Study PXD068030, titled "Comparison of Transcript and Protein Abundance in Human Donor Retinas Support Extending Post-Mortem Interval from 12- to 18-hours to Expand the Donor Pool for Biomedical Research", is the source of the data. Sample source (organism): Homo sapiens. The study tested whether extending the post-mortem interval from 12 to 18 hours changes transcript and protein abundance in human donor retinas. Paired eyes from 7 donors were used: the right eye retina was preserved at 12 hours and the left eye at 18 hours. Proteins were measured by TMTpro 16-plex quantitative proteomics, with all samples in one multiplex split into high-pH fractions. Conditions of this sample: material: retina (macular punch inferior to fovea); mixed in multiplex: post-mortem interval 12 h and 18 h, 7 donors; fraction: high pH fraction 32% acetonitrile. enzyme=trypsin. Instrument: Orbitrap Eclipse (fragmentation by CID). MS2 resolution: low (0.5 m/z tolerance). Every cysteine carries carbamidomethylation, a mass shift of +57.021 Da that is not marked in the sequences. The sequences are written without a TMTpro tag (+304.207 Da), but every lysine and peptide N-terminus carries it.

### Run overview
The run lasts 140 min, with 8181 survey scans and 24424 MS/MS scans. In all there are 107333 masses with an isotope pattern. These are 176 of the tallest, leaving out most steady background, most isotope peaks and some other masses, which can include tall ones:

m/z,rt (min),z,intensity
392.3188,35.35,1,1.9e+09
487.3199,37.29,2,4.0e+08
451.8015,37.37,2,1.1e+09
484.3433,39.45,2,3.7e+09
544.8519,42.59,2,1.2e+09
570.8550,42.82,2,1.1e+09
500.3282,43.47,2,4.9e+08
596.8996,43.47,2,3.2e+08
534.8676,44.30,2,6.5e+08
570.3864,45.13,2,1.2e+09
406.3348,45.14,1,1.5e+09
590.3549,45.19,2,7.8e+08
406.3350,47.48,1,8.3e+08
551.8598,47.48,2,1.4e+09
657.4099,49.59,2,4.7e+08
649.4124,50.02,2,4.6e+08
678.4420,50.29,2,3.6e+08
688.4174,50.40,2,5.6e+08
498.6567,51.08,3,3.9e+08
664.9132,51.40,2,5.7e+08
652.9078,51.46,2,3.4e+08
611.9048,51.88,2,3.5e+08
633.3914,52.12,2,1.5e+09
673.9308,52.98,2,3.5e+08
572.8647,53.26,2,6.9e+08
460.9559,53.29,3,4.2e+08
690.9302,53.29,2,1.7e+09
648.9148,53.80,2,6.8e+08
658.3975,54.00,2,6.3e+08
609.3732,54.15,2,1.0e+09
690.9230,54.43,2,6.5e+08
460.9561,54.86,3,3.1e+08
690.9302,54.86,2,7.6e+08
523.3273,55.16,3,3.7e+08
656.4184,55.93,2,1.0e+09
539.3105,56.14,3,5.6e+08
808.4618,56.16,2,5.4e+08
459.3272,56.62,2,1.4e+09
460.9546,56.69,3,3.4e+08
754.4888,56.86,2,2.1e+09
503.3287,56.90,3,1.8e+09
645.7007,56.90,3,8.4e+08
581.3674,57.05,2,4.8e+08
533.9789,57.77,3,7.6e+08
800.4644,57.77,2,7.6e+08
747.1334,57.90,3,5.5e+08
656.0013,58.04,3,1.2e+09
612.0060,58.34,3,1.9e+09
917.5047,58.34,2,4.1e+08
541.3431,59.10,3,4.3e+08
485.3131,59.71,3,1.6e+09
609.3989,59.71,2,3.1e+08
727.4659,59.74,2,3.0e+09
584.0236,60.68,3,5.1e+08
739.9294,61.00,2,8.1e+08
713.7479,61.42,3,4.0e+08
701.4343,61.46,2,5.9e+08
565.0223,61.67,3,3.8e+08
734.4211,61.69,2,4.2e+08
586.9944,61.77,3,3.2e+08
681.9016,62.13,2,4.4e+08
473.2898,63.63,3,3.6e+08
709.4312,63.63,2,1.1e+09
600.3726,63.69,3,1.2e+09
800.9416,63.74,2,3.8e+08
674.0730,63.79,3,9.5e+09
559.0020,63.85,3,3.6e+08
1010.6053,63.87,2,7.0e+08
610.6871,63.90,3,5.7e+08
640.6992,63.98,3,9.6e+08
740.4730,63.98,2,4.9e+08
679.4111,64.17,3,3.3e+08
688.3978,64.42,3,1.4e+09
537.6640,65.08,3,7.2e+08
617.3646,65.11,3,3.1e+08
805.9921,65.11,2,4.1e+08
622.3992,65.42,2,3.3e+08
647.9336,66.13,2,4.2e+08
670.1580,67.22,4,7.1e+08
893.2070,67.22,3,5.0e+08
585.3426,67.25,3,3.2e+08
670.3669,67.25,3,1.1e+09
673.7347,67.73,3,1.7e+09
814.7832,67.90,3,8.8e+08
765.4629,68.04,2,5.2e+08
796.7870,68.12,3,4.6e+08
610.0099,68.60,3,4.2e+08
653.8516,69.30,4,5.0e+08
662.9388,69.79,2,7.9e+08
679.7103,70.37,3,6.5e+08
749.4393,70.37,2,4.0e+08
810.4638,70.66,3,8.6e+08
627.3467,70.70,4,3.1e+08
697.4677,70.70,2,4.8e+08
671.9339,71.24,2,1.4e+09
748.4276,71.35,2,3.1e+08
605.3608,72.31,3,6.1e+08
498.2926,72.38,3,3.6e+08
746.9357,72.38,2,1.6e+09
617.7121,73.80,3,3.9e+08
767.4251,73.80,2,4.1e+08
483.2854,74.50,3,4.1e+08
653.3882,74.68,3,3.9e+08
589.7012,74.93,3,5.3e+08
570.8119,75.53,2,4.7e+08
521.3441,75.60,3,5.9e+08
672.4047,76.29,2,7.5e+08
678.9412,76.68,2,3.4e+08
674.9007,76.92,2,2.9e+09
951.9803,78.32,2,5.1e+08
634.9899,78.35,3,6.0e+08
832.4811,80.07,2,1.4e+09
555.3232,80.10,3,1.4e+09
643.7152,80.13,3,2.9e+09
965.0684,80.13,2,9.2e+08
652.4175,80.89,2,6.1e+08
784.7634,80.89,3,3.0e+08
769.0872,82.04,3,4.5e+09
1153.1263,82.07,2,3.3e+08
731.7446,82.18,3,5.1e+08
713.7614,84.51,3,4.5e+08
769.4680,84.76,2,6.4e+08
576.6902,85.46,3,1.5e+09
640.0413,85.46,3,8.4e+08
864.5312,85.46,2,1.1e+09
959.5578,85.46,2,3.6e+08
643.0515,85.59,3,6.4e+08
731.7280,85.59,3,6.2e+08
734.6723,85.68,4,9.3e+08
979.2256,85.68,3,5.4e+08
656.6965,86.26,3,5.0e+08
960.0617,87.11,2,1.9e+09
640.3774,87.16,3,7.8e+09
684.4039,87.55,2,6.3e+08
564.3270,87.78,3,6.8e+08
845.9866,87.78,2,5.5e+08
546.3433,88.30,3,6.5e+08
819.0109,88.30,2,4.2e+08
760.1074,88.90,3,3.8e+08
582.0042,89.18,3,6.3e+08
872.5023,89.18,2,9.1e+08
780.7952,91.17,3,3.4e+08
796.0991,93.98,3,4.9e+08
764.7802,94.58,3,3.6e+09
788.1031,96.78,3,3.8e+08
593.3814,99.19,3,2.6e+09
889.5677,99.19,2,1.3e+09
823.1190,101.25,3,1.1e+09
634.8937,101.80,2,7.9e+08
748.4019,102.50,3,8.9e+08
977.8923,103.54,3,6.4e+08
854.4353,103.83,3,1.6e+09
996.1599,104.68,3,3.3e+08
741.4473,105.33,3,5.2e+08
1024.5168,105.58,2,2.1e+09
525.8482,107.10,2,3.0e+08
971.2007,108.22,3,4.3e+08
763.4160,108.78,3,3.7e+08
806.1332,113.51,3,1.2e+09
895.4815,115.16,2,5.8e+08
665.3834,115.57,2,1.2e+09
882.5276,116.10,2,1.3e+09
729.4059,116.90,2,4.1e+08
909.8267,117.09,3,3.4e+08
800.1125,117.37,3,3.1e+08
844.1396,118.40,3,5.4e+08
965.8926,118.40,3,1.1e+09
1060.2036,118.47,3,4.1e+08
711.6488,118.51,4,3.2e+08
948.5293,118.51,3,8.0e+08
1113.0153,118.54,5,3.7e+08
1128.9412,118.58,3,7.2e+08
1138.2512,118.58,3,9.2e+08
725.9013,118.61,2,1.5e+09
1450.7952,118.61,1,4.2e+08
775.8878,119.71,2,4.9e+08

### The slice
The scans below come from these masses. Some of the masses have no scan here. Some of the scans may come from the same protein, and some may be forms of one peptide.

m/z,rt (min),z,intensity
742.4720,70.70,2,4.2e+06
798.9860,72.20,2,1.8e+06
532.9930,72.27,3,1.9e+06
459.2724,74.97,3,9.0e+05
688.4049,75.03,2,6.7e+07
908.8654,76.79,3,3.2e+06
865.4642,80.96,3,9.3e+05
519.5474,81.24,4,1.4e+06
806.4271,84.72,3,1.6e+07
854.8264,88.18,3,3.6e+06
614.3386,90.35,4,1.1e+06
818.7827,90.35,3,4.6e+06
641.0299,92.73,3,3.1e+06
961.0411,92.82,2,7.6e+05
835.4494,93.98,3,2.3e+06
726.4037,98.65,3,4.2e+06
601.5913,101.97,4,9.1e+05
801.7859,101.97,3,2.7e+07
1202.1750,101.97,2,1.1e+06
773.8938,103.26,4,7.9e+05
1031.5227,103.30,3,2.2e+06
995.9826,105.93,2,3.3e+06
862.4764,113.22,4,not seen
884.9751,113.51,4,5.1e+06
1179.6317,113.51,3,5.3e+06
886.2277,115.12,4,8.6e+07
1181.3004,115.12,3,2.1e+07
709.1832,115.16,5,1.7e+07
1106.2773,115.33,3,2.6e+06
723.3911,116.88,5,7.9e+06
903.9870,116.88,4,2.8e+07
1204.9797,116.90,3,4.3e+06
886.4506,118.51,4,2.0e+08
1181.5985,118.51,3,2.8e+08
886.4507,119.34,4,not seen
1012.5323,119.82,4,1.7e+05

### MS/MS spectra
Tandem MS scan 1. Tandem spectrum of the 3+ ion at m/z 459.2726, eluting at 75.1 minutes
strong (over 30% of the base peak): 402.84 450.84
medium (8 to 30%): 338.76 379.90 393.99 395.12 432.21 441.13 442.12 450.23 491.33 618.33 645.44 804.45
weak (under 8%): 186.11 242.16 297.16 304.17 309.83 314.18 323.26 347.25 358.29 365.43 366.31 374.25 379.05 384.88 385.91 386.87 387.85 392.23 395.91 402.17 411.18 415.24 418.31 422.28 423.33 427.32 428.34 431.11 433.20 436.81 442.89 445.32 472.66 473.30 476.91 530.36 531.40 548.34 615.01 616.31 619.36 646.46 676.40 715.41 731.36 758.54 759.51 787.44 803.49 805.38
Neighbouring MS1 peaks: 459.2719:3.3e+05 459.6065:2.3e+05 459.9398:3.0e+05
Marked peaks:
ion	m/z
y2	304.17
y3	432.21
y4	618.33
y4 2+	309.83
y5	731.36
y5 2+	366.31
y6 2+	423.33
b1	418.31
b2	531.40
b3	645.44
b4	758.54
b4 2+	379.90
y3 M+1	433.20
y4 M+1	619.36
b3 M+1	646.46
b4 M+1	759.51
Candidate: LLNIWQER
Match probability: 90%
From: Regulation of nuclear pre-mRNA domain-containing protein 1B (RPRD1B, Q9NQG5)

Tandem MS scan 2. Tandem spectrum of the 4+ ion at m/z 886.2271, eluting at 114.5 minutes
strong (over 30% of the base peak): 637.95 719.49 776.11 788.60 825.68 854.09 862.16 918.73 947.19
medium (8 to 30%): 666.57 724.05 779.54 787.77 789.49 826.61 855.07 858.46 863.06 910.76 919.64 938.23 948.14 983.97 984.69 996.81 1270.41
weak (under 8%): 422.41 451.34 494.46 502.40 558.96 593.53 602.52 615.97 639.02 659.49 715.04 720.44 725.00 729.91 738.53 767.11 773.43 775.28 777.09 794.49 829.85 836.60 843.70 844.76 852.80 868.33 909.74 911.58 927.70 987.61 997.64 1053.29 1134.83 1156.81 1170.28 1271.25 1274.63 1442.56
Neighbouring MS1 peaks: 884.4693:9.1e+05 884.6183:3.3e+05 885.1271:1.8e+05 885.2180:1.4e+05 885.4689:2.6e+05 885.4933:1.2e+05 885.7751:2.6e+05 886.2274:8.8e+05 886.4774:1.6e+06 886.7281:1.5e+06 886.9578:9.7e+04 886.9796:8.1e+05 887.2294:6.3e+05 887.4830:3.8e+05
Marked peaks:
ion	m/z
y1	451.34
y5	843.70
y5 2+	422.41
y6 2+	502.40
y7 2+	558.96
y8 2+	615.97
y9 2+	666.57
y10 2+	724.05
y11 2+	788.60
y12 2+	862.16
y13 2+	918.73
y14 2+	947.19
y15 2+	996.81
y16 2+	1053.29
y17 2+	1134.83
y18 2+	1170.28
b7	987.61
b10	1274.63
b10 2+	637.95
b11 2+	719.49
b12 2+	776.11
b13 2+	825.68
b14 2+	854.09
b15 2+	910.76
b16 2+	983.97
b19 2+	1156.81
b21 2+	1270.41
y14-H2O 2+	938.23
Candidate: IGALQEASEAYLVGLFEDTNLCAIHAK
Match probability: 99%
From: Histone H3.3 (H3-3A, P84243)

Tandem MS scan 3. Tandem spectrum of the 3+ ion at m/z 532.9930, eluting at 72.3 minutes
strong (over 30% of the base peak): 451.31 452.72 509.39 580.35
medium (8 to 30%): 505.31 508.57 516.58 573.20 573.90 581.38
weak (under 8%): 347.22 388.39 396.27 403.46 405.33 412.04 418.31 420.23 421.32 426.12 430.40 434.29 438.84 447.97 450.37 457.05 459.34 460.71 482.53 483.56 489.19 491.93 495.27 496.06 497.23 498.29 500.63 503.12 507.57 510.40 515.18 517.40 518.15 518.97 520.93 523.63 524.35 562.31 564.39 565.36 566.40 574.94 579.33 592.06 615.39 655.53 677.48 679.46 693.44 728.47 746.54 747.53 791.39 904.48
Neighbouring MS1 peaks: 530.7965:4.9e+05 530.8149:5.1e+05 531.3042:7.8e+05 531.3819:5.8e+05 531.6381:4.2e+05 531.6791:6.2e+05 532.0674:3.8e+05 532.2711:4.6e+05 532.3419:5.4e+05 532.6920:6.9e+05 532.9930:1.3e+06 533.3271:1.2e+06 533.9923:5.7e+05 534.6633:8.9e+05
Marked peaks:
ion	m/z
y1	451.31
y2	580.35
y3	693.44
b3	677.48
b4	791.39
b5	904.48
b5 2+	452.72
b6 2+	509.39
b7 2+	573.90
y1-NH3	434.29
y2-H2O	562.31
y2 M+1	581.38
Candidate: CLVNLIEK
Match probability: 99%
From: Complement factor B (CFB, P00751)

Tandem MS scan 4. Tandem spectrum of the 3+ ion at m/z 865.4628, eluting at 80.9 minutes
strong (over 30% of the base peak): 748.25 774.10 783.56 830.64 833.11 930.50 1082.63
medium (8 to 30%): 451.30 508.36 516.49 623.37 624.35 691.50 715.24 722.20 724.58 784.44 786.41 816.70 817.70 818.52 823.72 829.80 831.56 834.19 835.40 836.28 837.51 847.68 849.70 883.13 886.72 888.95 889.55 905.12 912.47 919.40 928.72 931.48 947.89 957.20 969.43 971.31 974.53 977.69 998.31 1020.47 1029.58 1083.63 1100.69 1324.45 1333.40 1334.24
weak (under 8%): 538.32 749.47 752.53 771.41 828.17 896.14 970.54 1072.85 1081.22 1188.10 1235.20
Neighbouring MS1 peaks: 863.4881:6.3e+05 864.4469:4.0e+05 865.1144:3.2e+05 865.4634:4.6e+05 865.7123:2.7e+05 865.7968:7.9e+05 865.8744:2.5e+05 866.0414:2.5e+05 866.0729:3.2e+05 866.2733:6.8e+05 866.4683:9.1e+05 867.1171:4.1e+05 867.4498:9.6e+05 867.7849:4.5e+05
Marked peaks:
ion	m/z
y1	451.30
y2	508.36
y3	623.37
y4	786.41
y6	930.50
y7	1029.58
y8	1100.69
b10 2+	691.50
b11 2+	748.25
b12 2+	783.56
b13 2+	833.11
b15 2+	905.12
b18 2+	1072.85
y6-H2O	912.47
y8-H2O	1082.63
b15-H2O 2+	896.14
b16-H2O 2+	977.69
y3 M+1	624.35
y6 M+1	931.48
y8-H2O M+1	1083.63
Candidate: SVAWSPSSQFLAVGSYDGK
Match probability: 99%
From: WD repeat-containing protein WRAP73 (WRAP73, Q9P2S5)

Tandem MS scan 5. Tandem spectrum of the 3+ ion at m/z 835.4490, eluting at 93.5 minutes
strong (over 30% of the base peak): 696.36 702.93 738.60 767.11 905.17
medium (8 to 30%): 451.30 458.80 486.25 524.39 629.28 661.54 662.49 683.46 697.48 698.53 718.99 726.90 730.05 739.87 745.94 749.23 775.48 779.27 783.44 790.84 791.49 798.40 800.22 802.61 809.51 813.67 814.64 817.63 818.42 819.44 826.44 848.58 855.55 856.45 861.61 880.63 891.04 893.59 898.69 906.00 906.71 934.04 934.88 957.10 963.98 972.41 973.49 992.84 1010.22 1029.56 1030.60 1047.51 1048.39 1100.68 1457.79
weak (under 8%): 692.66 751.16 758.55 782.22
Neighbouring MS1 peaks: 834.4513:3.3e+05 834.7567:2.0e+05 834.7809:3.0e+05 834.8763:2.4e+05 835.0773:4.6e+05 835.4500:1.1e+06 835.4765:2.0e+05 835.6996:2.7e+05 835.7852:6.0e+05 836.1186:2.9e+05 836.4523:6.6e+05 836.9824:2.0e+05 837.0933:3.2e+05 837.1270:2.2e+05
Marked peaks:
ion	m/z
y4	486.25
y6	696.36
y7	809.51
y8	972.41
y9	1029.56
y10	1100.68
y13	1457.79
b5 2+	458.80
b6	1047.51
b6 2+	524.39
b9 2+	702.93
b10 2+	738.60
b11 2+	767.11
b12 2+	848.58
b13 2+	905.17
b15 2+	1010.22
y7-H2O	791.49
y6 M+1	697.48
y9 M+1	1030.60
Candidate: VHM[+15.9949]EVMPLFAGYLPLPDVR
Match probability: 85%
Next best: VHMEVM[+15.9949]PLFAGYLPLPDVR 10%
The site of the modification is ambiguous.
From: Trafficking protein particle complex subunit 10 (TRAPPC10, P48553)

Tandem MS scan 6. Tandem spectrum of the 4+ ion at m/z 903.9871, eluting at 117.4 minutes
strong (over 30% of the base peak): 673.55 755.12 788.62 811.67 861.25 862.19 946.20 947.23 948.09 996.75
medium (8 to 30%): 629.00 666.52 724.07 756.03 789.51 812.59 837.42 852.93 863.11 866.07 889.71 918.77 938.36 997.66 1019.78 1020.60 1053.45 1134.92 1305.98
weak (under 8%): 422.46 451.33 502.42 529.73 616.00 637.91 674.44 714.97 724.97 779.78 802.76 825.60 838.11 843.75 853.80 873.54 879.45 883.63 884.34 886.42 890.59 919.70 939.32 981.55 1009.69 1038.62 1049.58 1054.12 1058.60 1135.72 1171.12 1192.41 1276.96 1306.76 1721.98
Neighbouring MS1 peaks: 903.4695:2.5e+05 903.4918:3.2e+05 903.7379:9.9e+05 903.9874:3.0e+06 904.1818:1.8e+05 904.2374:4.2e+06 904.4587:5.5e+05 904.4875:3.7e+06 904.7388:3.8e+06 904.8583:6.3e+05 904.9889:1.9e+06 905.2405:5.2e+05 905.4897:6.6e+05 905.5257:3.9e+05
Against scan 2, the neutral mass is about 71.04 Da heavier. Shared peaks include that scan's y10 2+, y11 2+, y12 2+, y13 2+, y14 2+, y15 2+, y16 2+ and y17 2+. Moved by the same mass, divided by the ion's charge: that scan's b7 to 1058.60 (b8 here), b10 2+ to 673.55 (b11 2+ here), b11 2+ to 755.12 (b12 2+ here), b12 2+ to 811.67 (b13 2+ here), b13 2+ to 861.25 (b14 2+ here).
Marked peaks:
ion	m/z
y1	451.33
y5 2+	422.46
y6 2+	502.42
y8 2+	616.00
y9 2+	666.52
y10 2+	724.07
y11 2+	788.62
y12 2+	862.19
y13 2+	918.77
y14 2+	947.23
y15 2+	996.75
y16 2+	1053.45
y17 2+	1134.92
b8	1058.60
b11 2+	673.55
b12 2+	755.12
b13 2+	811.67
b14 2+	861.25
b15 2+	889.71
b16 2+	946.20
b17 2+	1019.78
b20 2+	1192.41
b22 2+	1305.98
y5-H2O	825.60
y14-H2O 2+ or y14-NH3 2+	938.36
Candidate: AIGALQEASEAYLVGLFEDTNLCAIHAK
Match probability: 99%
From: Histone H3.3 (H3-3A, P84243)

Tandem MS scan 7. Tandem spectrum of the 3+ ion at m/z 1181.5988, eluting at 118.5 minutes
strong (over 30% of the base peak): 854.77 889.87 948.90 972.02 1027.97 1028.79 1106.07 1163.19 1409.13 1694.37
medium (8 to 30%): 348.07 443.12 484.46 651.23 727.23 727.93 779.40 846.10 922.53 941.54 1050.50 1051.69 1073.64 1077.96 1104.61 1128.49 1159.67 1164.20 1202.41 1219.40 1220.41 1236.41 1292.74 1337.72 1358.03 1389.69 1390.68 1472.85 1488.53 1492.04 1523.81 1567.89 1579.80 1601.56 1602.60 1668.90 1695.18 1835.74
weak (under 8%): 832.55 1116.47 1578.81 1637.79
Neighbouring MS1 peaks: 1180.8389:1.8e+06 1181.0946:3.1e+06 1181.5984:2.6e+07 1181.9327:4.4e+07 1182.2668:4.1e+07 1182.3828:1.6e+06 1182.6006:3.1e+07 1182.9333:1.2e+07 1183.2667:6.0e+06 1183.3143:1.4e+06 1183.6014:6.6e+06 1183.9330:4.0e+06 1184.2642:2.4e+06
Marked peaks:
ion	m/z
y6	727.23
y10	1219.40
y12	1389.69
y13	1488.53
y14	1601.56
y16	1835.74
b6	922.53
b8	1050.50
b13	1578.81
b15 2+	889.87
b17 2+	1027.97
b18 2+	1077.96
b19 2+	1106.07
b21 2+	1236.41
b23 2+	1358.03
b24 2+	1409.13
b28 2+	1637.79
b29 2+	1694.37
y10-NH3	1202.41
y10 M+1	1220.41
y14 M+1	1602.60
Candidate: FQSAAIGALQEASEAYLVGLFEDTNLCAIH
Match probability: 90%
From: Histone H3.3 (H3-3A, P84243)

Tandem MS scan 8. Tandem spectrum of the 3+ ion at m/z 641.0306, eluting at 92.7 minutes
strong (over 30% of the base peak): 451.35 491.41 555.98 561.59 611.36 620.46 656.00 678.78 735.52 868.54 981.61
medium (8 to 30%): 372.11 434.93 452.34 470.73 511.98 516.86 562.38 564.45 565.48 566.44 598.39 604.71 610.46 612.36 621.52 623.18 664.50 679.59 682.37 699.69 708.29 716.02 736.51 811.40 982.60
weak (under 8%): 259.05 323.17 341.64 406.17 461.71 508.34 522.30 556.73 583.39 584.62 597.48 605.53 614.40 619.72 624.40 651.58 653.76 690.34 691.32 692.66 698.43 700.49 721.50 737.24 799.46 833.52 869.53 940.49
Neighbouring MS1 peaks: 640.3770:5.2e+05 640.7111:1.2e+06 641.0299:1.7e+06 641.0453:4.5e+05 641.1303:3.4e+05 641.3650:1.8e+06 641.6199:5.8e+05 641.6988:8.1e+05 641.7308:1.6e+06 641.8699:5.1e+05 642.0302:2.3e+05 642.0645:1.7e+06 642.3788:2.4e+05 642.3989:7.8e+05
Marked peaks:
ion	m/z
y1	451.35
y2	611.36
y3	682.37
y4	811.40
y5	940.49
y5 2+	470.73
y10 2+	735.52
b3	664.50
b4	721.50
b5	868.54
b5 2+	434.93
b6	981.61
b6 2+	491.41
b7 2+	555.98
b8 2+	620.46
b9 2+	656.00
y2 M+1	612.36
b5 M+1	869.53
b6 M+1	982.60
Candidate: FVIGFIEEACK
Match probability: 98%
From: Symplekin (SYMPK, Q92797)

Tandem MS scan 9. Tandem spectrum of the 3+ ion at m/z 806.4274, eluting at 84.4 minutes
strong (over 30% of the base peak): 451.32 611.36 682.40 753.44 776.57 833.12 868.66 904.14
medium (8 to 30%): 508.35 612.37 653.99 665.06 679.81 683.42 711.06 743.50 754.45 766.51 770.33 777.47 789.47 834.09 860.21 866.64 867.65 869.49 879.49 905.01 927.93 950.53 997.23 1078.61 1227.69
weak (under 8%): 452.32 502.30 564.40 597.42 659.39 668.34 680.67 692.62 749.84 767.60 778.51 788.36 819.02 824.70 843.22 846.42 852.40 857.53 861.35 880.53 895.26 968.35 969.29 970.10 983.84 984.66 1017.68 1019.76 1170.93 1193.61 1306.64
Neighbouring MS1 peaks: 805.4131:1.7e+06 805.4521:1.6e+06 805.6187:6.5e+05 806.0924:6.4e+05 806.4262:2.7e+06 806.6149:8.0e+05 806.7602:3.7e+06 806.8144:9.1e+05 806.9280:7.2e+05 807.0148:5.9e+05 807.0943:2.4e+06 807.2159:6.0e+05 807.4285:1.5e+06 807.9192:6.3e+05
Marked peaks:
ion	m/z
y1	451.32
y2	611.36
y3	682.40
y4	753.44
y5	866.64
y12 2+	770.33
b4	766.51
b5	879.49
b6	950.53
b8	1078.61
b9	1193.61
b9 2+	597.42
b10	1306.64
b10 2+	653.99
b11 2+	711.06
b12 2+	776.57
b13 2+	833.12
b14 2+	868.66
b15 2+	904.14
y1 M+1	452.32
y2 M+1	612.37
y3 M+1	683.42
y4 M+1	754.45
b4 M+1	767.60
b5 M+1	880.53
Candidate: PGCFIAGADINMLAACK
Match probability: 99%
From: Trifunctional enzyme subunit alpha, mitochondrial (HADHA, P40939)

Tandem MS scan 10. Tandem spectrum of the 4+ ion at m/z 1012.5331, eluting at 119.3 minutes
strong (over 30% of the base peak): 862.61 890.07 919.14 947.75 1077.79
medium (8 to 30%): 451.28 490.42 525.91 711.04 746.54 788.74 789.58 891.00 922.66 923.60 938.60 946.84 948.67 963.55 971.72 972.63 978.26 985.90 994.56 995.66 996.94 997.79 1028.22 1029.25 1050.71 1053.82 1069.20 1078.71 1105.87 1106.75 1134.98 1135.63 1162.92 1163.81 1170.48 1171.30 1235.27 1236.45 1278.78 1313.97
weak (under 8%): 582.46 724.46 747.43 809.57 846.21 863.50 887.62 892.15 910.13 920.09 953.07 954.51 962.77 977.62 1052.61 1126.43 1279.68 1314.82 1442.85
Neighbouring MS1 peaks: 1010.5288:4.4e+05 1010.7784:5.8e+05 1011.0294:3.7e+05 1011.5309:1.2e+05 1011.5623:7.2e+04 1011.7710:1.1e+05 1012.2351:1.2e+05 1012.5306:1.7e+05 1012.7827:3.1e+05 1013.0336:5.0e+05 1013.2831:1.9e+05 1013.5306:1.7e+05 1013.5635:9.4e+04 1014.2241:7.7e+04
Relative to scan 6, the neutral mass is about 434.18 Da heavier. Recurring here: scan 6's y1, y10 2+, y12 2+, y13 2+, y16 2+ and y17 2+. Shifted by that mass, divided by the ion's charge: that scan's b12 2+ to 971.72 (b16 2+ here), b16 2+ to 1162.92 (b20 2+ here), b17 2+ to 1236.45 (b21 2+ here).
Marked peaks:
ion	m/z
y1	451.28
y10 2+	724.46
y12 2+	862.61
y13 2+	919.14
y14 2+	947.75
y16 2+	1053.82
y17 2+	1134.98
y18 2+	1170.48
y19 2+	1235.27
y20 2+	1278.78
y21 2+	1313.97
y23 2+	1442.85
b5	809.57
b6	922.66
b8	1050.71
b15 2+	890.07
b16 2+	971.72
b17 2+	1028.22
b18 2+	1077.79
b20 2+	1162.92
b21 2+	1236.45
b6 M+1	923.60
Candidate: FQSAAIGALQEASEAYLVGLFEDTN[+0.9840]LCAIHAK
Match probability: 80%
From: Histone H3.3 (H3-3A, P84243), if the peptide is right

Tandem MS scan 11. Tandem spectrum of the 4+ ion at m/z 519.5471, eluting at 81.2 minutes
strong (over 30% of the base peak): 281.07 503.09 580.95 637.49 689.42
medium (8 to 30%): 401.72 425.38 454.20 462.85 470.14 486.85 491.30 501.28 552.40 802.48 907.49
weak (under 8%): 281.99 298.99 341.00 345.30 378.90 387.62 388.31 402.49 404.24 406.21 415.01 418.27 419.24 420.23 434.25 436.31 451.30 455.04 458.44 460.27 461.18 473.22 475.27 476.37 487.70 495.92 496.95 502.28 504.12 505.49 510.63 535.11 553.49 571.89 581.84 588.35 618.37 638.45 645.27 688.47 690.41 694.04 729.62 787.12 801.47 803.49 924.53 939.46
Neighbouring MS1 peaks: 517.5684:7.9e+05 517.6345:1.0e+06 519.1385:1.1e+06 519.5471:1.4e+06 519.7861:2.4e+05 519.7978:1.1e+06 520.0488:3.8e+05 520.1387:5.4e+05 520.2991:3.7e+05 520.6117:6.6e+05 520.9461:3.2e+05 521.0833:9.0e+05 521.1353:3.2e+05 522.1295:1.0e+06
Marked peaks:
ion	m/z
y4	473.22
y5	588.35
y6	645.27
y8 2+	460.27
y10 2+	552.40
y11 2+	580.95
y12 2+	637.49
y12 3+	425.38
y13 2+	694.04
b1	404.24
b3	618.37
b4	689.42
b5	802.48
b5 2+	401.72
b4 M+1	690.41
b5 M+1	803.49
Candidate: VVDAILGLAHHGN[+0.9840]GQLR
Match probability: 98%
From: Probable cysteine--tRNA ligase, mitochondrial (CARS2, Q9HA77)

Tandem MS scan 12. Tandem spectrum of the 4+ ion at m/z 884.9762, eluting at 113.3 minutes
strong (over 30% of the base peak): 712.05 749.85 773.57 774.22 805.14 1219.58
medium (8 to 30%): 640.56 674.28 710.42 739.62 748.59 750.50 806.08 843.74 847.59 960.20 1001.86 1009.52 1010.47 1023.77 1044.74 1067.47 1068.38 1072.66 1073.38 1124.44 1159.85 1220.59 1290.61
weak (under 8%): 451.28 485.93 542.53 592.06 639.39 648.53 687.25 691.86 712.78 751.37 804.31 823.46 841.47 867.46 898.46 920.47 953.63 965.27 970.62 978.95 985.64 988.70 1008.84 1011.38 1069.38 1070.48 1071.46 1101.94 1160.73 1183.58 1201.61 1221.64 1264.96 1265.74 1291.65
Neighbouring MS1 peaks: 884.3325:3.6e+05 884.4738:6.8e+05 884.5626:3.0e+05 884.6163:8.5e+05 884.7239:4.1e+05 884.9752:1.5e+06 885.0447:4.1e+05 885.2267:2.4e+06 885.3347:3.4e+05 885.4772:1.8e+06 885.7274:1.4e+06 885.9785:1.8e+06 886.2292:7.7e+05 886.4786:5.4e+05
Marked peaks:
ion	m/z
y10	1009.52
y12	1219.58
y13	1290.61
b6	970.62
b6 2+	485.93
b9 2+	648.53
b10 2+	691.86
b11 2+	748.59
b12 2+	805.14
b15 2+	960.20
b19 2+	1124.44
b20 2+	1159.85
b22 2+	1264.96
y12-H2O	1201.61
b6-NH3	953.63
b16-H2O 2+	1001.86
b7 or b18 2+	1067.47
y12 M+1	1220.59
y13 M+1	1291.65
Candidate: SHIQSLPDLSLLPNVTGGLAPLPSAGDLFSTD
Match probability: 90%
From: Regulation of nuclear pre-mRNA domain-containing protein 1B (RPRD1B, Q9NQG5)

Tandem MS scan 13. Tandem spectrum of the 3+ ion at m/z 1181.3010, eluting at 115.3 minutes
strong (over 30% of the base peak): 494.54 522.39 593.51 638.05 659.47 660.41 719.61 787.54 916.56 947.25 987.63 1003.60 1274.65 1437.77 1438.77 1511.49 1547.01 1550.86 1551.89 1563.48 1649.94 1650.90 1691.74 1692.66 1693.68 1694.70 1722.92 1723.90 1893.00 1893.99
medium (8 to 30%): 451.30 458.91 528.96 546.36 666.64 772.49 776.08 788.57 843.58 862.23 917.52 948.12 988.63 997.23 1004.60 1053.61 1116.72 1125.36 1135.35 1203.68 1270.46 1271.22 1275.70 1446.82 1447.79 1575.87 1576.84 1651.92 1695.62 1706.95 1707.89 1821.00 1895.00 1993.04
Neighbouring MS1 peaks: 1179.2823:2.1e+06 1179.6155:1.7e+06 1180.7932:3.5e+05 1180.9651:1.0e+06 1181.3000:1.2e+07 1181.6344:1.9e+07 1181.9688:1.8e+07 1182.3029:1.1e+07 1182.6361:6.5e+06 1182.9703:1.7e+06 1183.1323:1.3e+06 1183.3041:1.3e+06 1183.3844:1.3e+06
The same neutral mass as scan 2, at another charge. Shared peaks include that scan's b10 2+, b12 2+, b21 2+, y1, y5, y9 2+, y12 2+ and y14 2+.
Marked peaks:
ion	m/z
y1	451.30
y2	522.39
y4	772.49
y5	843.58
y6	1003.60
y7	1116.72
y9 2+	666.64
y10	1446.82
y11	1575.87
y12	1722.92
y12 2+	862.23
y14	1893.00
y14 2+	947.25
b3	546.36
b5	787.54
b6	916.56
b6 2+	458.91
b7	987.63
b9	1203.68
b10	1274.65
b10 2+	638.05
b11	1437.77
b12	1550.86
b12 2+	776.08
b13	1649.94
b14	1706.95
b21 2+	1270.46
y3 or b4	659.47
b6 M+1	917.52
b7 M+1	988.63
y6 M+1	1004.60
b10 M+1	1275.70
b11 M+1	1438.77
y11 M+1	1576.84
b13 M+1	1650.90
b14 M+1	1707.89
y12 M+1	1723.90
y14 M+1	1893.99
Candidate: IGALQEASEAYLVGLFEDTNLCAIHAK
Match probability: 99%
From: Histone H3.3 (H3-3A, P84243)

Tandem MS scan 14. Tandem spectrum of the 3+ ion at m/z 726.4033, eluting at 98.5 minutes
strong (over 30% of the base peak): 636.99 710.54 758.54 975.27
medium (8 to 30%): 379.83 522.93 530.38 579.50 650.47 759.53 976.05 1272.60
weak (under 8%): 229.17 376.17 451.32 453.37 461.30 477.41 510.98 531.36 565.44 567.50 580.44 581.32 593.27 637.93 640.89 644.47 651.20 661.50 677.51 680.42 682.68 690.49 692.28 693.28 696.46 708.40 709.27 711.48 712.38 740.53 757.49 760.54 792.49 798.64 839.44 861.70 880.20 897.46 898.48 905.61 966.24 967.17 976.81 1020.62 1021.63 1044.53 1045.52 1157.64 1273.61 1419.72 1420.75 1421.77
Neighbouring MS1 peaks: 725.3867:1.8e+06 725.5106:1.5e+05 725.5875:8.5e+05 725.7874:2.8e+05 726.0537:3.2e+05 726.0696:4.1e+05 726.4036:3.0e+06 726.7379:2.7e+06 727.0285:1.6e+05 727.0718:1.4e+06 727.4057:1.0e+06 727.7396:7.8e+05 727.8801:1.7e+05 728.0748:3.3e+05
Marked peaks:
ion	m/z
y2	229.17
y3	661.50
y4	758.54
y4 2+	379.83
y5	905.61
y5 2+	453.37
y6	1020.62
y6 2+	510.98
y7 2+	567.50
y8 2+	640.89
b2	581.32
b3	680.42
b5	897.46
b6	1044.53
b6 2+	522.93
b7	1157.64
b7 2+	579.50
b8	1272.60
b8 2+	636.99
b9	1419.72
b9 2+	710.54
b11 2+	975.27
y3-NH3	644.47
y4 M+1	759.53
b5 M+1	898.48
y6 M+1	1021.63
b6 M+1	1045.52
b8 M+1	1273.61
b9 M+1	1420.75
Candidate: EFVGCFIDFPKPL
Match probability: 99%
From: Enoyl-CoA delta isomerase 2 (ECI2, O75521)

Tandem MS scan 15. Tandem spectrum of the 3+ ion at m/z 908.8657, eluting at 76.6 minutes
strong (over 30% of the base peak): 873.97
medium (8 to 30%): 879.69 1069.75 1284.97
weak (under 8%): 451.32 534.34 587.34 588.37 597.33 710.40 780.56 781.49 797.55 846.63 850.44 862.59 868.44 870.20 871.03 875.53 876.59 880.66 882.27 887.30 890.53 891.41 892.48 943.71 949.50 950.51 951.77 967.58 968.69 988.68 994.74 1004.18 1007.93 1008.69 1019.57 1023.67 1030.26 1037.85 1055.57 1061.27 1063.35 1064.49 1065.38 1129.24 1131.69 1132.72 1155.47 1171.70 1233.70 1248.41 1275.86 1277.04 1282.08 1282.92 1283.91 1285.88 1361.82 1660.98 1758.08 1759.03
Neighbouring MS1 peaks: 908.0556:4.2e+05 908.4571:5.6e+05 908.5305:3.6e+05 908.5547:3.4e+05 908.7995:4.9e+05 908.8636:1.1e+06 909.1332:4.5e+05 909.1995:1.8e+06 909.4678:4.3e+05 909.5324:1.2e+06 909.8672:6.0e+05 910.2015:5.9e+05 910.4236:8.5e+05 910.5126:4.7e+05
Marked peaks:
ion	m/z
y5	587.34
y6	1019.57
y8	1233.70
y9	1361.82
y12	1660.98
y13	1758.08
y13 2+	879.69
b2	597.33
b3	710.40
b5	868.44
b6	967.58
b14 2+	1069.75
b18 2+	1275.86
b5-H2O	850.44
b6-H2O	949.50
y5 M+1	588.37
b6-H2O M+1	950.51
b6 M+1	968.69
y13 M+1	1759.03
Candidate: YEIASVPVSLQTLKPVTDR
Match probability: 99%
From: WD repeat-containing protein WRAP73 (WRAP73, Q9P2S5)

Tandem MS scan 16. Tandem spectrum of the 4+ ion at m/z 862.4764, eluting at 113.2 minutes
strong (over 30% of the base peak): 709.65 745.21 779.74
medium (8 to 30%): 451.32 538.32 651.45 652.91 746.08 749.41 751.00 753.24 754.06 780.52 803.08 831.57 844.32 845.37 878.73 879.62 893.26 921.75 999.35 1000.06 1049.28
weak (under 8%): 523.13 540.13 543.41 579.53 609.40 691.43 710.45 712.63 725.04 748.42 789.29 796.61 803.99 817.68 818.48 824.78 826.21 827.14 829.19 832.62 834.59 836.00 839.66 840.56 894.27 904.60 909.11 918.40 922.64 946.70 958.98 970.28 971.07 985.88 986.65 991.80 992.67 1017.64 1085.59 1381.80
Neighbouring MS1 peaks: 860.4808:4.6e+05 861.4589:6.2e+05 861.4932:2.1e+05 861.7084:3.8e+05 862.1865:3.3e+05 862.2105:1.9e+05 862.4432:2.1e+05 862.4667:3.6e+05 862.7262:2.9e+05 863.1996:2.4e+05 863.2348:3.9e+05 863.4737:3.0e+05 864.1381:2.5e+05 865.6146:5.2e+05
Marked peaks:
ion	m/z
y1	451.32
y2	538.32
y3	609.40
y13 2+	844.32
y14 2+	893.26
y15 2+	921.75
y17 2+	1000.06
b8 2+	651.45
b11 2+	803.08
b12 2+	831.57
Candidate: EDYLDVYVFGVGPLVNQVNINALASK at M+1
Match probability: 80%
From: Complement factor B (CFB, P00751), if the peptide is right

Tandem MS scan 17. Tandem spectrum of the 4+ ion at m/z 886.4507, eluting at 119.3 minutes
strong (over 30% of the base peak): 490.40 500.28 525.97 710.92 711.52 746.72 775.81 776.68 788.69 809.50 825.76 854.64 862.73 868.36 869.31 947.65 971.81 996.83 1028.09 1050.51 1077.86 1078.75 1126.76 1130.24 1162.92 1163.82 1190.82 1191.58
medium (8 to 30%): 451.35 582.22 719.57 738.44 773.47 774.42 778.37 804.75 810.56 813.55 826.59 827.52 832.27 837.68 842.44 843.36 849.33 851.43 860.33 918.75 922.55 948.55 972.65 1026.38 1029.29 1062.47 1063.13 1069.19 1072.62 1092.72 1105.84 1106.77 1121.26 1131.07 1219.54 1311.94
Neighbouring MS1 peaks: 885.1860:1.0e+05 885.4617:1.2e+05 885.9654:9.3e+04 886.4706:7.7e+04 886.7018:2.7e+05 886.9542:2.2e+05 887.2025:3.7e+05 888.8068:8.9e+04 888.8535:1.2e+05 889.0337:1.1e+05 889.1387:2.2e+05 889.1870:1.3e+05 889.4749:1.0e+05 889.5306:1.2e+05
Same neutral mass as scan 7, in a different charge state. Shared peaks include that scan's b6, b8, b17 2+, b18 2+ and y10.
Marked peaks:
ion	m/z
y4	500.28
y9	1072.62
y10	1219.54
y16 2+	918.75
y19 2+	1062.47
y20 2+	1126.76
y21 2+	1190.82
b4	738.44
b5	809.50
b6	922.55
b8	1050.51
b9	1163.82
b16 2+	971.81
b17 2+	1028.09
b18 2+	1077.86
b20 2+	1162.92
b5 M+1	810.56
Candidate: FQSAAIGALQEASEAYLVGLFEDTNLCAIH
Match probability: 90%
From: Histone H3.3 (H3-3A, P84243)

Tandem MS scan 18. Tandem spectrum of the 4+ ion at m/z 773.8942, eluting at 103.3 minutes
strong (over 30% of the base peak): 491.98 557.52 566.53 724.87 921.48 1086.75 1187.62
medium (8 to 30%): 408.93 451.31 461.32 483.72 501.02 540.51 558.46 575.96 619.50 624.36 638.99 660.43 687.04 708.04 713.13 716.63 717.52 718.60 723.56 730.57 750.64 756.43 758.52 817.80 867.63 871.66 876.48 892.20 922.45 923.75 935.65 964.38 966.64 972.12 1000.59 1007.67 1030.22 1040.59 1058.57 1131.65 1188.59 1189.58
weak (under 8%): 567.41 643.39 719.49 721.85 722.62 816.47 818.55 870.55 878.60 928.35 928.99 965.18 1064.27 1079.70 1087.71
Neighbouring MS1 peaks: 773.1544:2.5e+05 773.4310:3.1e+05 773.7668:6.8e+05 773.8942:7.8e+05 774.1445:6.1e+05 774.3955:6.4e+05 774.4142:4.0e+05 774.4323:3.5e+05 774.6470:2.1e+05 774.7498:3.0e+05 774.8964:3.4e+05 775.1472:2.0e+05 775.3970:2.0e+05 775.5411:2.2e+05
Marked peaks:
ion	m/z
y5	624.36
y6	723.56
y8	921.48
y8 2+	461.32
y16 2+	928.35
y17 2+	972.12
y18 2+	1007.67
y19 2+	1064.27
b5	867.63
b6	966.64
b7	1079.70
b16 2+	1030.22
b17 2+	1086.75
y8 M+1	922.45
Candidate: TTFVNVIASGQFNEDMIPTVGFNMR
Match probability: 90%
From: ADP-ribosylation factor-like protein 8A (ARL8A, Q96BM9)

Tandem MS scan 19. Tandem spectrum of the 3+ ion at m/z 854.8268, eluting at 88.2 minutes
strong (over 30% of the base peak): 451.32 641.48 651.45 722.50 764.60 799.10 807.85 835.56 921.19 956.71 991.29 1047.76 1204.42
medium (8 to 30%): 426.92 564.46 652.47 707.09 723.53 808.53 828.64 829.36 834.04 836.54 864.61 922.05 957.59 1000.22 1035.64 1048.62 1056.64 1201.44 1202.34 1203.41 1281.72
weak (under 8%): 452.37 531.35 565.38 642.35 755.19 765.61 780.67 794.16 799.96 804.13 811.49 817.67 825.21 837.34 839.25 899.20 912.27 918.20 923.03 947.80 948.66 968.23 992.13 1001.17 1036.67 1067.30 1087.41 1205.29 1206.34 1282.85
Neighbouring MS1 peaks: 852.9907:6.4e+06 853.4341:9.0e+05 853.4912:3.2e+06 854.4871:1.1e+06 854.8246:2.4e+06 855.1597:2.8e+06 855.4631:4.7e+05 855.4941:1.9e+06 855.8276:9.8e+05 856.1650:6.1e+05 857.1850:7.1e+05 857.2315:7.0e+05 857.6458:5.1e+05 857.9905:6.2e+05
Marked peaks:
ion	m/z
y1	451.32
y2	564.46
y3	651.45
y4	722.50
y5	835.56
y7	1035.64
b2 2+	426.92
b7 2+	707.09
b8 2+	764.60
b9 2+	807.85
b10 2+	864.61
b11 2+	921.19
b12 2+	956.71
b13 2+	1000.22
b14 2+	1056.64
b14-H2O 2+	1047.76
y9 2+ or b6 2+	641.48
b9-H2O 2+ or y12 2+	799.10
y9 or b6	1281.72
y1 M+1	452.37
y2 M+1	565.38
y3 M+1	652.47
y4 M+1	723.53
y5 M+1	836.54
y7 M+1	1036.67
Candidate: KDLNSDMDSILASLK
Match probability: 99%
From: Trifunctional enzyme subunit alpha, mitochondrial (HADHA, P40939)

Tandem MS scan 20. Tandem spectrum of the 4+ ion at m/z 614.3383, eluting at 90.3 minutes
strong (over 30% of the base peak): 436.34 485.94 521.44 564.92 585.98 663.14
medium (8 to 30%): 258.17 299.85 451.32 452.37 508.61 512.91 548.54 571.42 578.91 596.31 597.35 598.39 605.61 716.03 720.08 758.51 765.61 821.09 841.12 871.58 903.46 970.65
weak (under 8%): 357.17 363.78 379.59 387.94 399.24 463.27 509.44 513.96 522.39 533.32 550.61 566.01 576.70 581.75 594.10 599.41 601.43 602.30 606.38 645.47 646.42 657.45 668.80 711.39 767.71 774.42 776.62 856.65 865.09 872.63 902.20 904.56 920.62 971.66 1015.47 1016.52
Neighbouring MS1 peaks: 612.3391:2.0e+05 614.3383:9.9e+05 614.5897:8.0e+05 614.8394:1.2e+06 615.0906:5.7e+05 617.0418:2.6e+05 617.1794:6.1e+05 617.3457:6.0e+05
Marked peaks:
ion	m/z
y1	451.32
y2	598.39
y2 2+	299.85
y6 2+	512.91
y8 2+	663.14
y9 2+	720.08
y10 2+	776.62
y11 2+	841.12
b2	533.32
b3	646.42
b4	774.42
b5	903.46
b5 2+	452.37
b6	1016.52
b9 2+	716.03
b10 2+	765.61
b12 2+	865.09
y2 M+1	599.41
b5 M+1	904.56
Candidate: LDLQEINNWVQAQM[+15.9949]K
Match probability: 99%
From: Pigment epithelium-derived factor (SERPINF1, P36955)

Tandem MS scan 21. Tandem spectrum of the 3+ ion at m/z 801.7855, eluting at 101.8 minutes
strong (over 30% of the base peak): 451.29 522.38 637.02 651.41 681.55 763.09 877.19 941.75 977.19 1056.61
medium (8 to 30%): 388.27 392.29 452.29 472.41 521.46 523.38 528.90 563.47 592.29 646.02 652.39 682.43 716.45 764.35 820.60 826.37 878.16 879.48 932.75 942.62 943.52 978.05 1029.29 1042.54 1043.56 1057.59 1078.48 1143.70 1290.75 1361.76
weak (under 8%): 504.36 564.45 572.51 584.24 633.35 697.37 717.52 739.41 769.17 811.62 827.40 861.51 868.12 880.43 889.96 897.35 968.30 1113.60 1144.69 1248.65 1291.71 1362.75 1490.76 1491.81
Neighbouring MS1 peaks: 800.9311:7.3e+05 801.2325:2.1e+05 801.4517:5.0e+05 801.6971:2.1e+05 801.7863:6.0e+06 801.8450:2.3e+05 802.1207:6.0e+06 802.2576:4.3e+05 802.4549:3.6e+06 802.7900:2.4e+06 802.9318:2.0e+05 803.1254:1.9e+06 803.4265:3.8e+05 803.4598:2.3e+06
Marked peaks:
ion	m/z
y1	451.29
y2	522.38
y3	651.41
y4	764.35
y5	879.48
y6	1042.54
y7	1113.60
b1	392.29
b5	716.45
b7 2+	472.41
b8	1056.61
b8 2+	528.90
b9	1143.70
b9 2+	572.51
b10	1290.75
b10 2+	646.02
b11	1361.76
b11 2+	681.55
b12 2+	763.09
b13 2+	820.60
b14 2+	877.19
b15 2+	941.75
b16 2+	977.19
y2-H2O	504.36
y3-H2O	633.35
y5-H2O	861.51
b9-H2O 2+	563.47
b10-H2O 2+	637.02
b13-H2O 2+	811.62
b14-H2O 2+	868.12
b15-H2O 2+	932.75
y1 M+1	452.29
y2 M+1	523.38
y3 M+1	652.39
b5 M+1	717.52
y5 M+1	880.43
y6 M+1	1043.56
b8 M+1	1057.59
b9 M+1	1144.69
b10 M+1	1291.71
b11 M+1	1362.75
Candidate: SPAGVNLLSFAYDLEAK
Match probability: 99%
From: Prominin-1 (PROM1, O43490)

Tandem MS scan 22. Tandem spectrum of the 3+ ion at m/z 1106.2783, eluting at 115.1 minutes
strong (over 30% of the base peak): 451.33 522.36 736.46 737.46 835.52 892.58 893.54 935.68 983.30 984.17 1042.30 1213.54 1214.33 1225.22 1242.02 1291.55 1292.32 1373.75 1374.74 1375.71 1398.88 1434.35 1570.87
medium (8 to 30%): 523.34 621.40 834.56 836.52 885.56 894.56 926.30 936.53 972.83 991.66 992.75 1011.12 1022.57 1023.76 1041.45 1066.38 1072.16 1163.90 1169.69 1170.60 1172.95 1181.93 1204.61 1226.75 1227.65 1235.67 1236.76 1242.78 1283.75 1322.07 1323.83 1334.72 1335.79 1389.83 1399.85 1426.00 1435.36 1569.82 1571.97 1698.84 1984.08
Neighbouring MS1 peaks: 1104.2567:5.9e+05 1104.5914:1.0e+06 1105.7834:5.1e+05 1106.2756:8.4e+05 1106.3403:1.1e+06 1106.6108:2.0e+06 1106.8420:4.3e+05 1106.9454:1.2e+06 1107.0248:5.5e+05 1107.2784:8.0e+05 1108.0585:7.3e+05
Marked peaks:
ion	m/z
y1	451.33
y2	522.36
y3	621.40
y4	736.46
y5	835.52
y6	892.58
y7	991.66
y9	1235.67
y10	1334.72
y17 2+	972.83
b5	834.56
b7	1022.57
b8	1169.69
b9	1226.75
b10	1373.75
b12	1569.82
b16 2+	935.68
b18 2+	1041.45
b20 2+	1163.90
b21 2+	1213.54
b23 2+	1291.55
y23-H2O 2+	1283.75
b17-H2O 2+	983.30
b21-H2O 2+ or b21-NH3 2+	1204.61
b22 2+ or y22 2+	1242.02
y2 M+1	523.34
y4 M+1	737.46
y5 M+1	836.52
y6 M+1	893.54
b8 M+1	1170.60
b9 M+1	1227.65
y10 M+1	1335.79
b10 M+1	1374.74
Candidate: LDSLTTSFGFPVGAATLVDEVGVDVAK
Match probability: 99%
From: Trifunctional enzyme subunit alpha, mitochondrial (HADHA, P40939)

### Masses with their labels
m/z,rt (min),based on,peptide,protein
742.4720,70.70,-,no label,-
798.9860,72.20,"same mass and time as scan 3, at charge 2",CLVNLIEK,CFB
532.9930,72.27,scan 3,CLVNLIEK,CFB
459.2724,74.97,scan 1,LLNIWQER,RPRD1B
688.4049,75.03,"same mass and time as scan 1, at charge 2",LLNIWQER,RPRD1B
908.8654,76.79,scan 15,YEIASVPVSLQTLKPVTDR,WRAP73
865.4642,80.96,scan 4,SVAWSPSSQFLAVGSYDGK,WRAP73
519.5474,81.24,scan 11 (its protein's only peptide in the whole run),VVDAILGLAHHGN[+0.9840]GQLR,CARS2 (rests on one peptide)
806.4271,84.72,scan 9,PGCFIAGADINMLAACK,HADHA
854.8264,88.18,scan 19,KDLNSDMDSILASLK,HADHA
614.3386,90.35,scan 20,LDLQEINNWVQAQM[+15.9949]K,SERPINF1
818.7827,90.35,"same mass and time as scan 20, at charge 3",LDLQEINNWVQAQM[+15.9949]K,SERPINF1
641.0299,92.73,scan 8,FVIGFIEEACK,SYMPK
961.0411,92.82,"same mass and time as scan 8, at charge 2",FVIGFIEEACK,SYMPK
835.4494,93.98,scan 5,VHM[+15.9949]EVMPLFAGYLPLPDVR (site uncertain),TRAPPC10
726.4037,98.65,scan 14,EFVGCFIDFPKPL,ECI2
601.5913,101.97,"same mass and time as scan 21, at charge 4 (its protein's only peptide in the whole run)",SPAGVNLLSFAYDLEAK,PROM1 (rests on one peptide)
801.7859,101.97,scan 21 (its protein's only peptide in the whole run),SPAGVNLLSFAYDLEAK,PROM1 (rests on one peptide)
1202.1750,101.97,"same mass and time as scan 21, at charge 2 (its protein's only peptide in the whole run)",SPAGVNLLSFAYDLEAK,PROM1 (rests on one peptide)
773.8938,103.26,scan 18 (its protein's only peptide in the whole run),TTFVNVIASGQFNEDMIPTVGFNMR,ARL8A (rests on one peptide)
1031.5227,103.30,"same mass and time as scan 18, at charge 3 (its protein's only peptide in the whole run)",TTFVNVIASGQFNEDMIPTVGFNMR,ARL8A (rests on one peptide)
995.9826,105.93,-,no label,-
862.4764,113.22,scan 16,EDYLDVYVFGVGPLVNQVNINALASK at M+1 (uncertain),"CFB, if the peptide is right"
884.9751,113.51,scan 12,SHIQSLPDLSLLPNVTGGLAPLPSAGDLFSTD,RPRD1B
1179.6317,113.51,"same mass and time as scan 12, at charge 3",SHIQSLPDLSLLPNVTGGLAPLPSAGDLFSTD,RPRD1B
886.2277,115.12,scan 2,IGALQEASEAYLVGLFEDTNLCAIHAK,H3-3A
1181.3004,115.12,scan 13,IGALQEASEAYLVGLFEDTNLCAIHAK,H3-3A
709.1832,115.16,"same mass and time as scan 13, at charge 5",IGALQEASEAYLVGLFEDTNLCAIHAK,H3-3A
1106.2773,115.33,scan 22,LDSLTTSFGFPVGAATLVDEVGVDVAK,HADHA
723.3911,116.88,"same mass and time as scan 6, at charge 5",AIGALQEASEAYLVGLFEDTNLCAIHAK,H3-3A
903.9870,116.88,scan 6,AIGALQEASEAYLVGLFEDTNLCAIHAK,H3-3A
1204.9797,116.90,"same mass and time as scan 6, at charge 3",AIGALQEASEAYLVGLFEDTNLCAIHAK,H3-3A
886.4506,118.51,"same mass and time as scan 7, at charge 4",FQSAAIGALQEASEAYLVGLFEDTNLCAIH,H3-3A
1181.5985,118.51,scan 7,FQSAAIGALQEASEAYLVGLFEDTNLCAIH,H3-3A
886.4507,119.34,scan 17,FQSAAIGALQEASEAYLVGLFEDTNLCAIH,H3-3A
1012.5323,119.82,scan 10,FQSAAIGALQEASEAYLVGLFEDTN[+0.9840]LCAIHAK (uncertain),"H3-3A, if the peptide is right"

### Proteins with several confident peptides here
- Scans 1 and 12: 2 peptides of Regulation of nuclear pre-mRNA domain-containing protein 1B (RPRD1B, Q9NQG5). These scans cover residues 107-114 and 295-326 of its 326 residues.
- Scans 2, 6, 7, 13 and 17: 3 peptides of Histone H3.3 (H3-3A, P84243). These scans cover residues 85-116 of its 136 residues. Scan 10 may belong here too.
- Scans 4 and 15: 2 peptides of WD repeat-containing protein WRAP73 (WRAP73, Q9P2S5). These scans cover residues 228-246 and 308-326 of its 460 residues.
- Scans 9, 19 and 22: 3 peptides of Trifunctional enzyme subunit alpha, mitochondrial (HADHA, P40939). These scans cover residues 95-111, 571-597 and 646-660 of its 763 residues.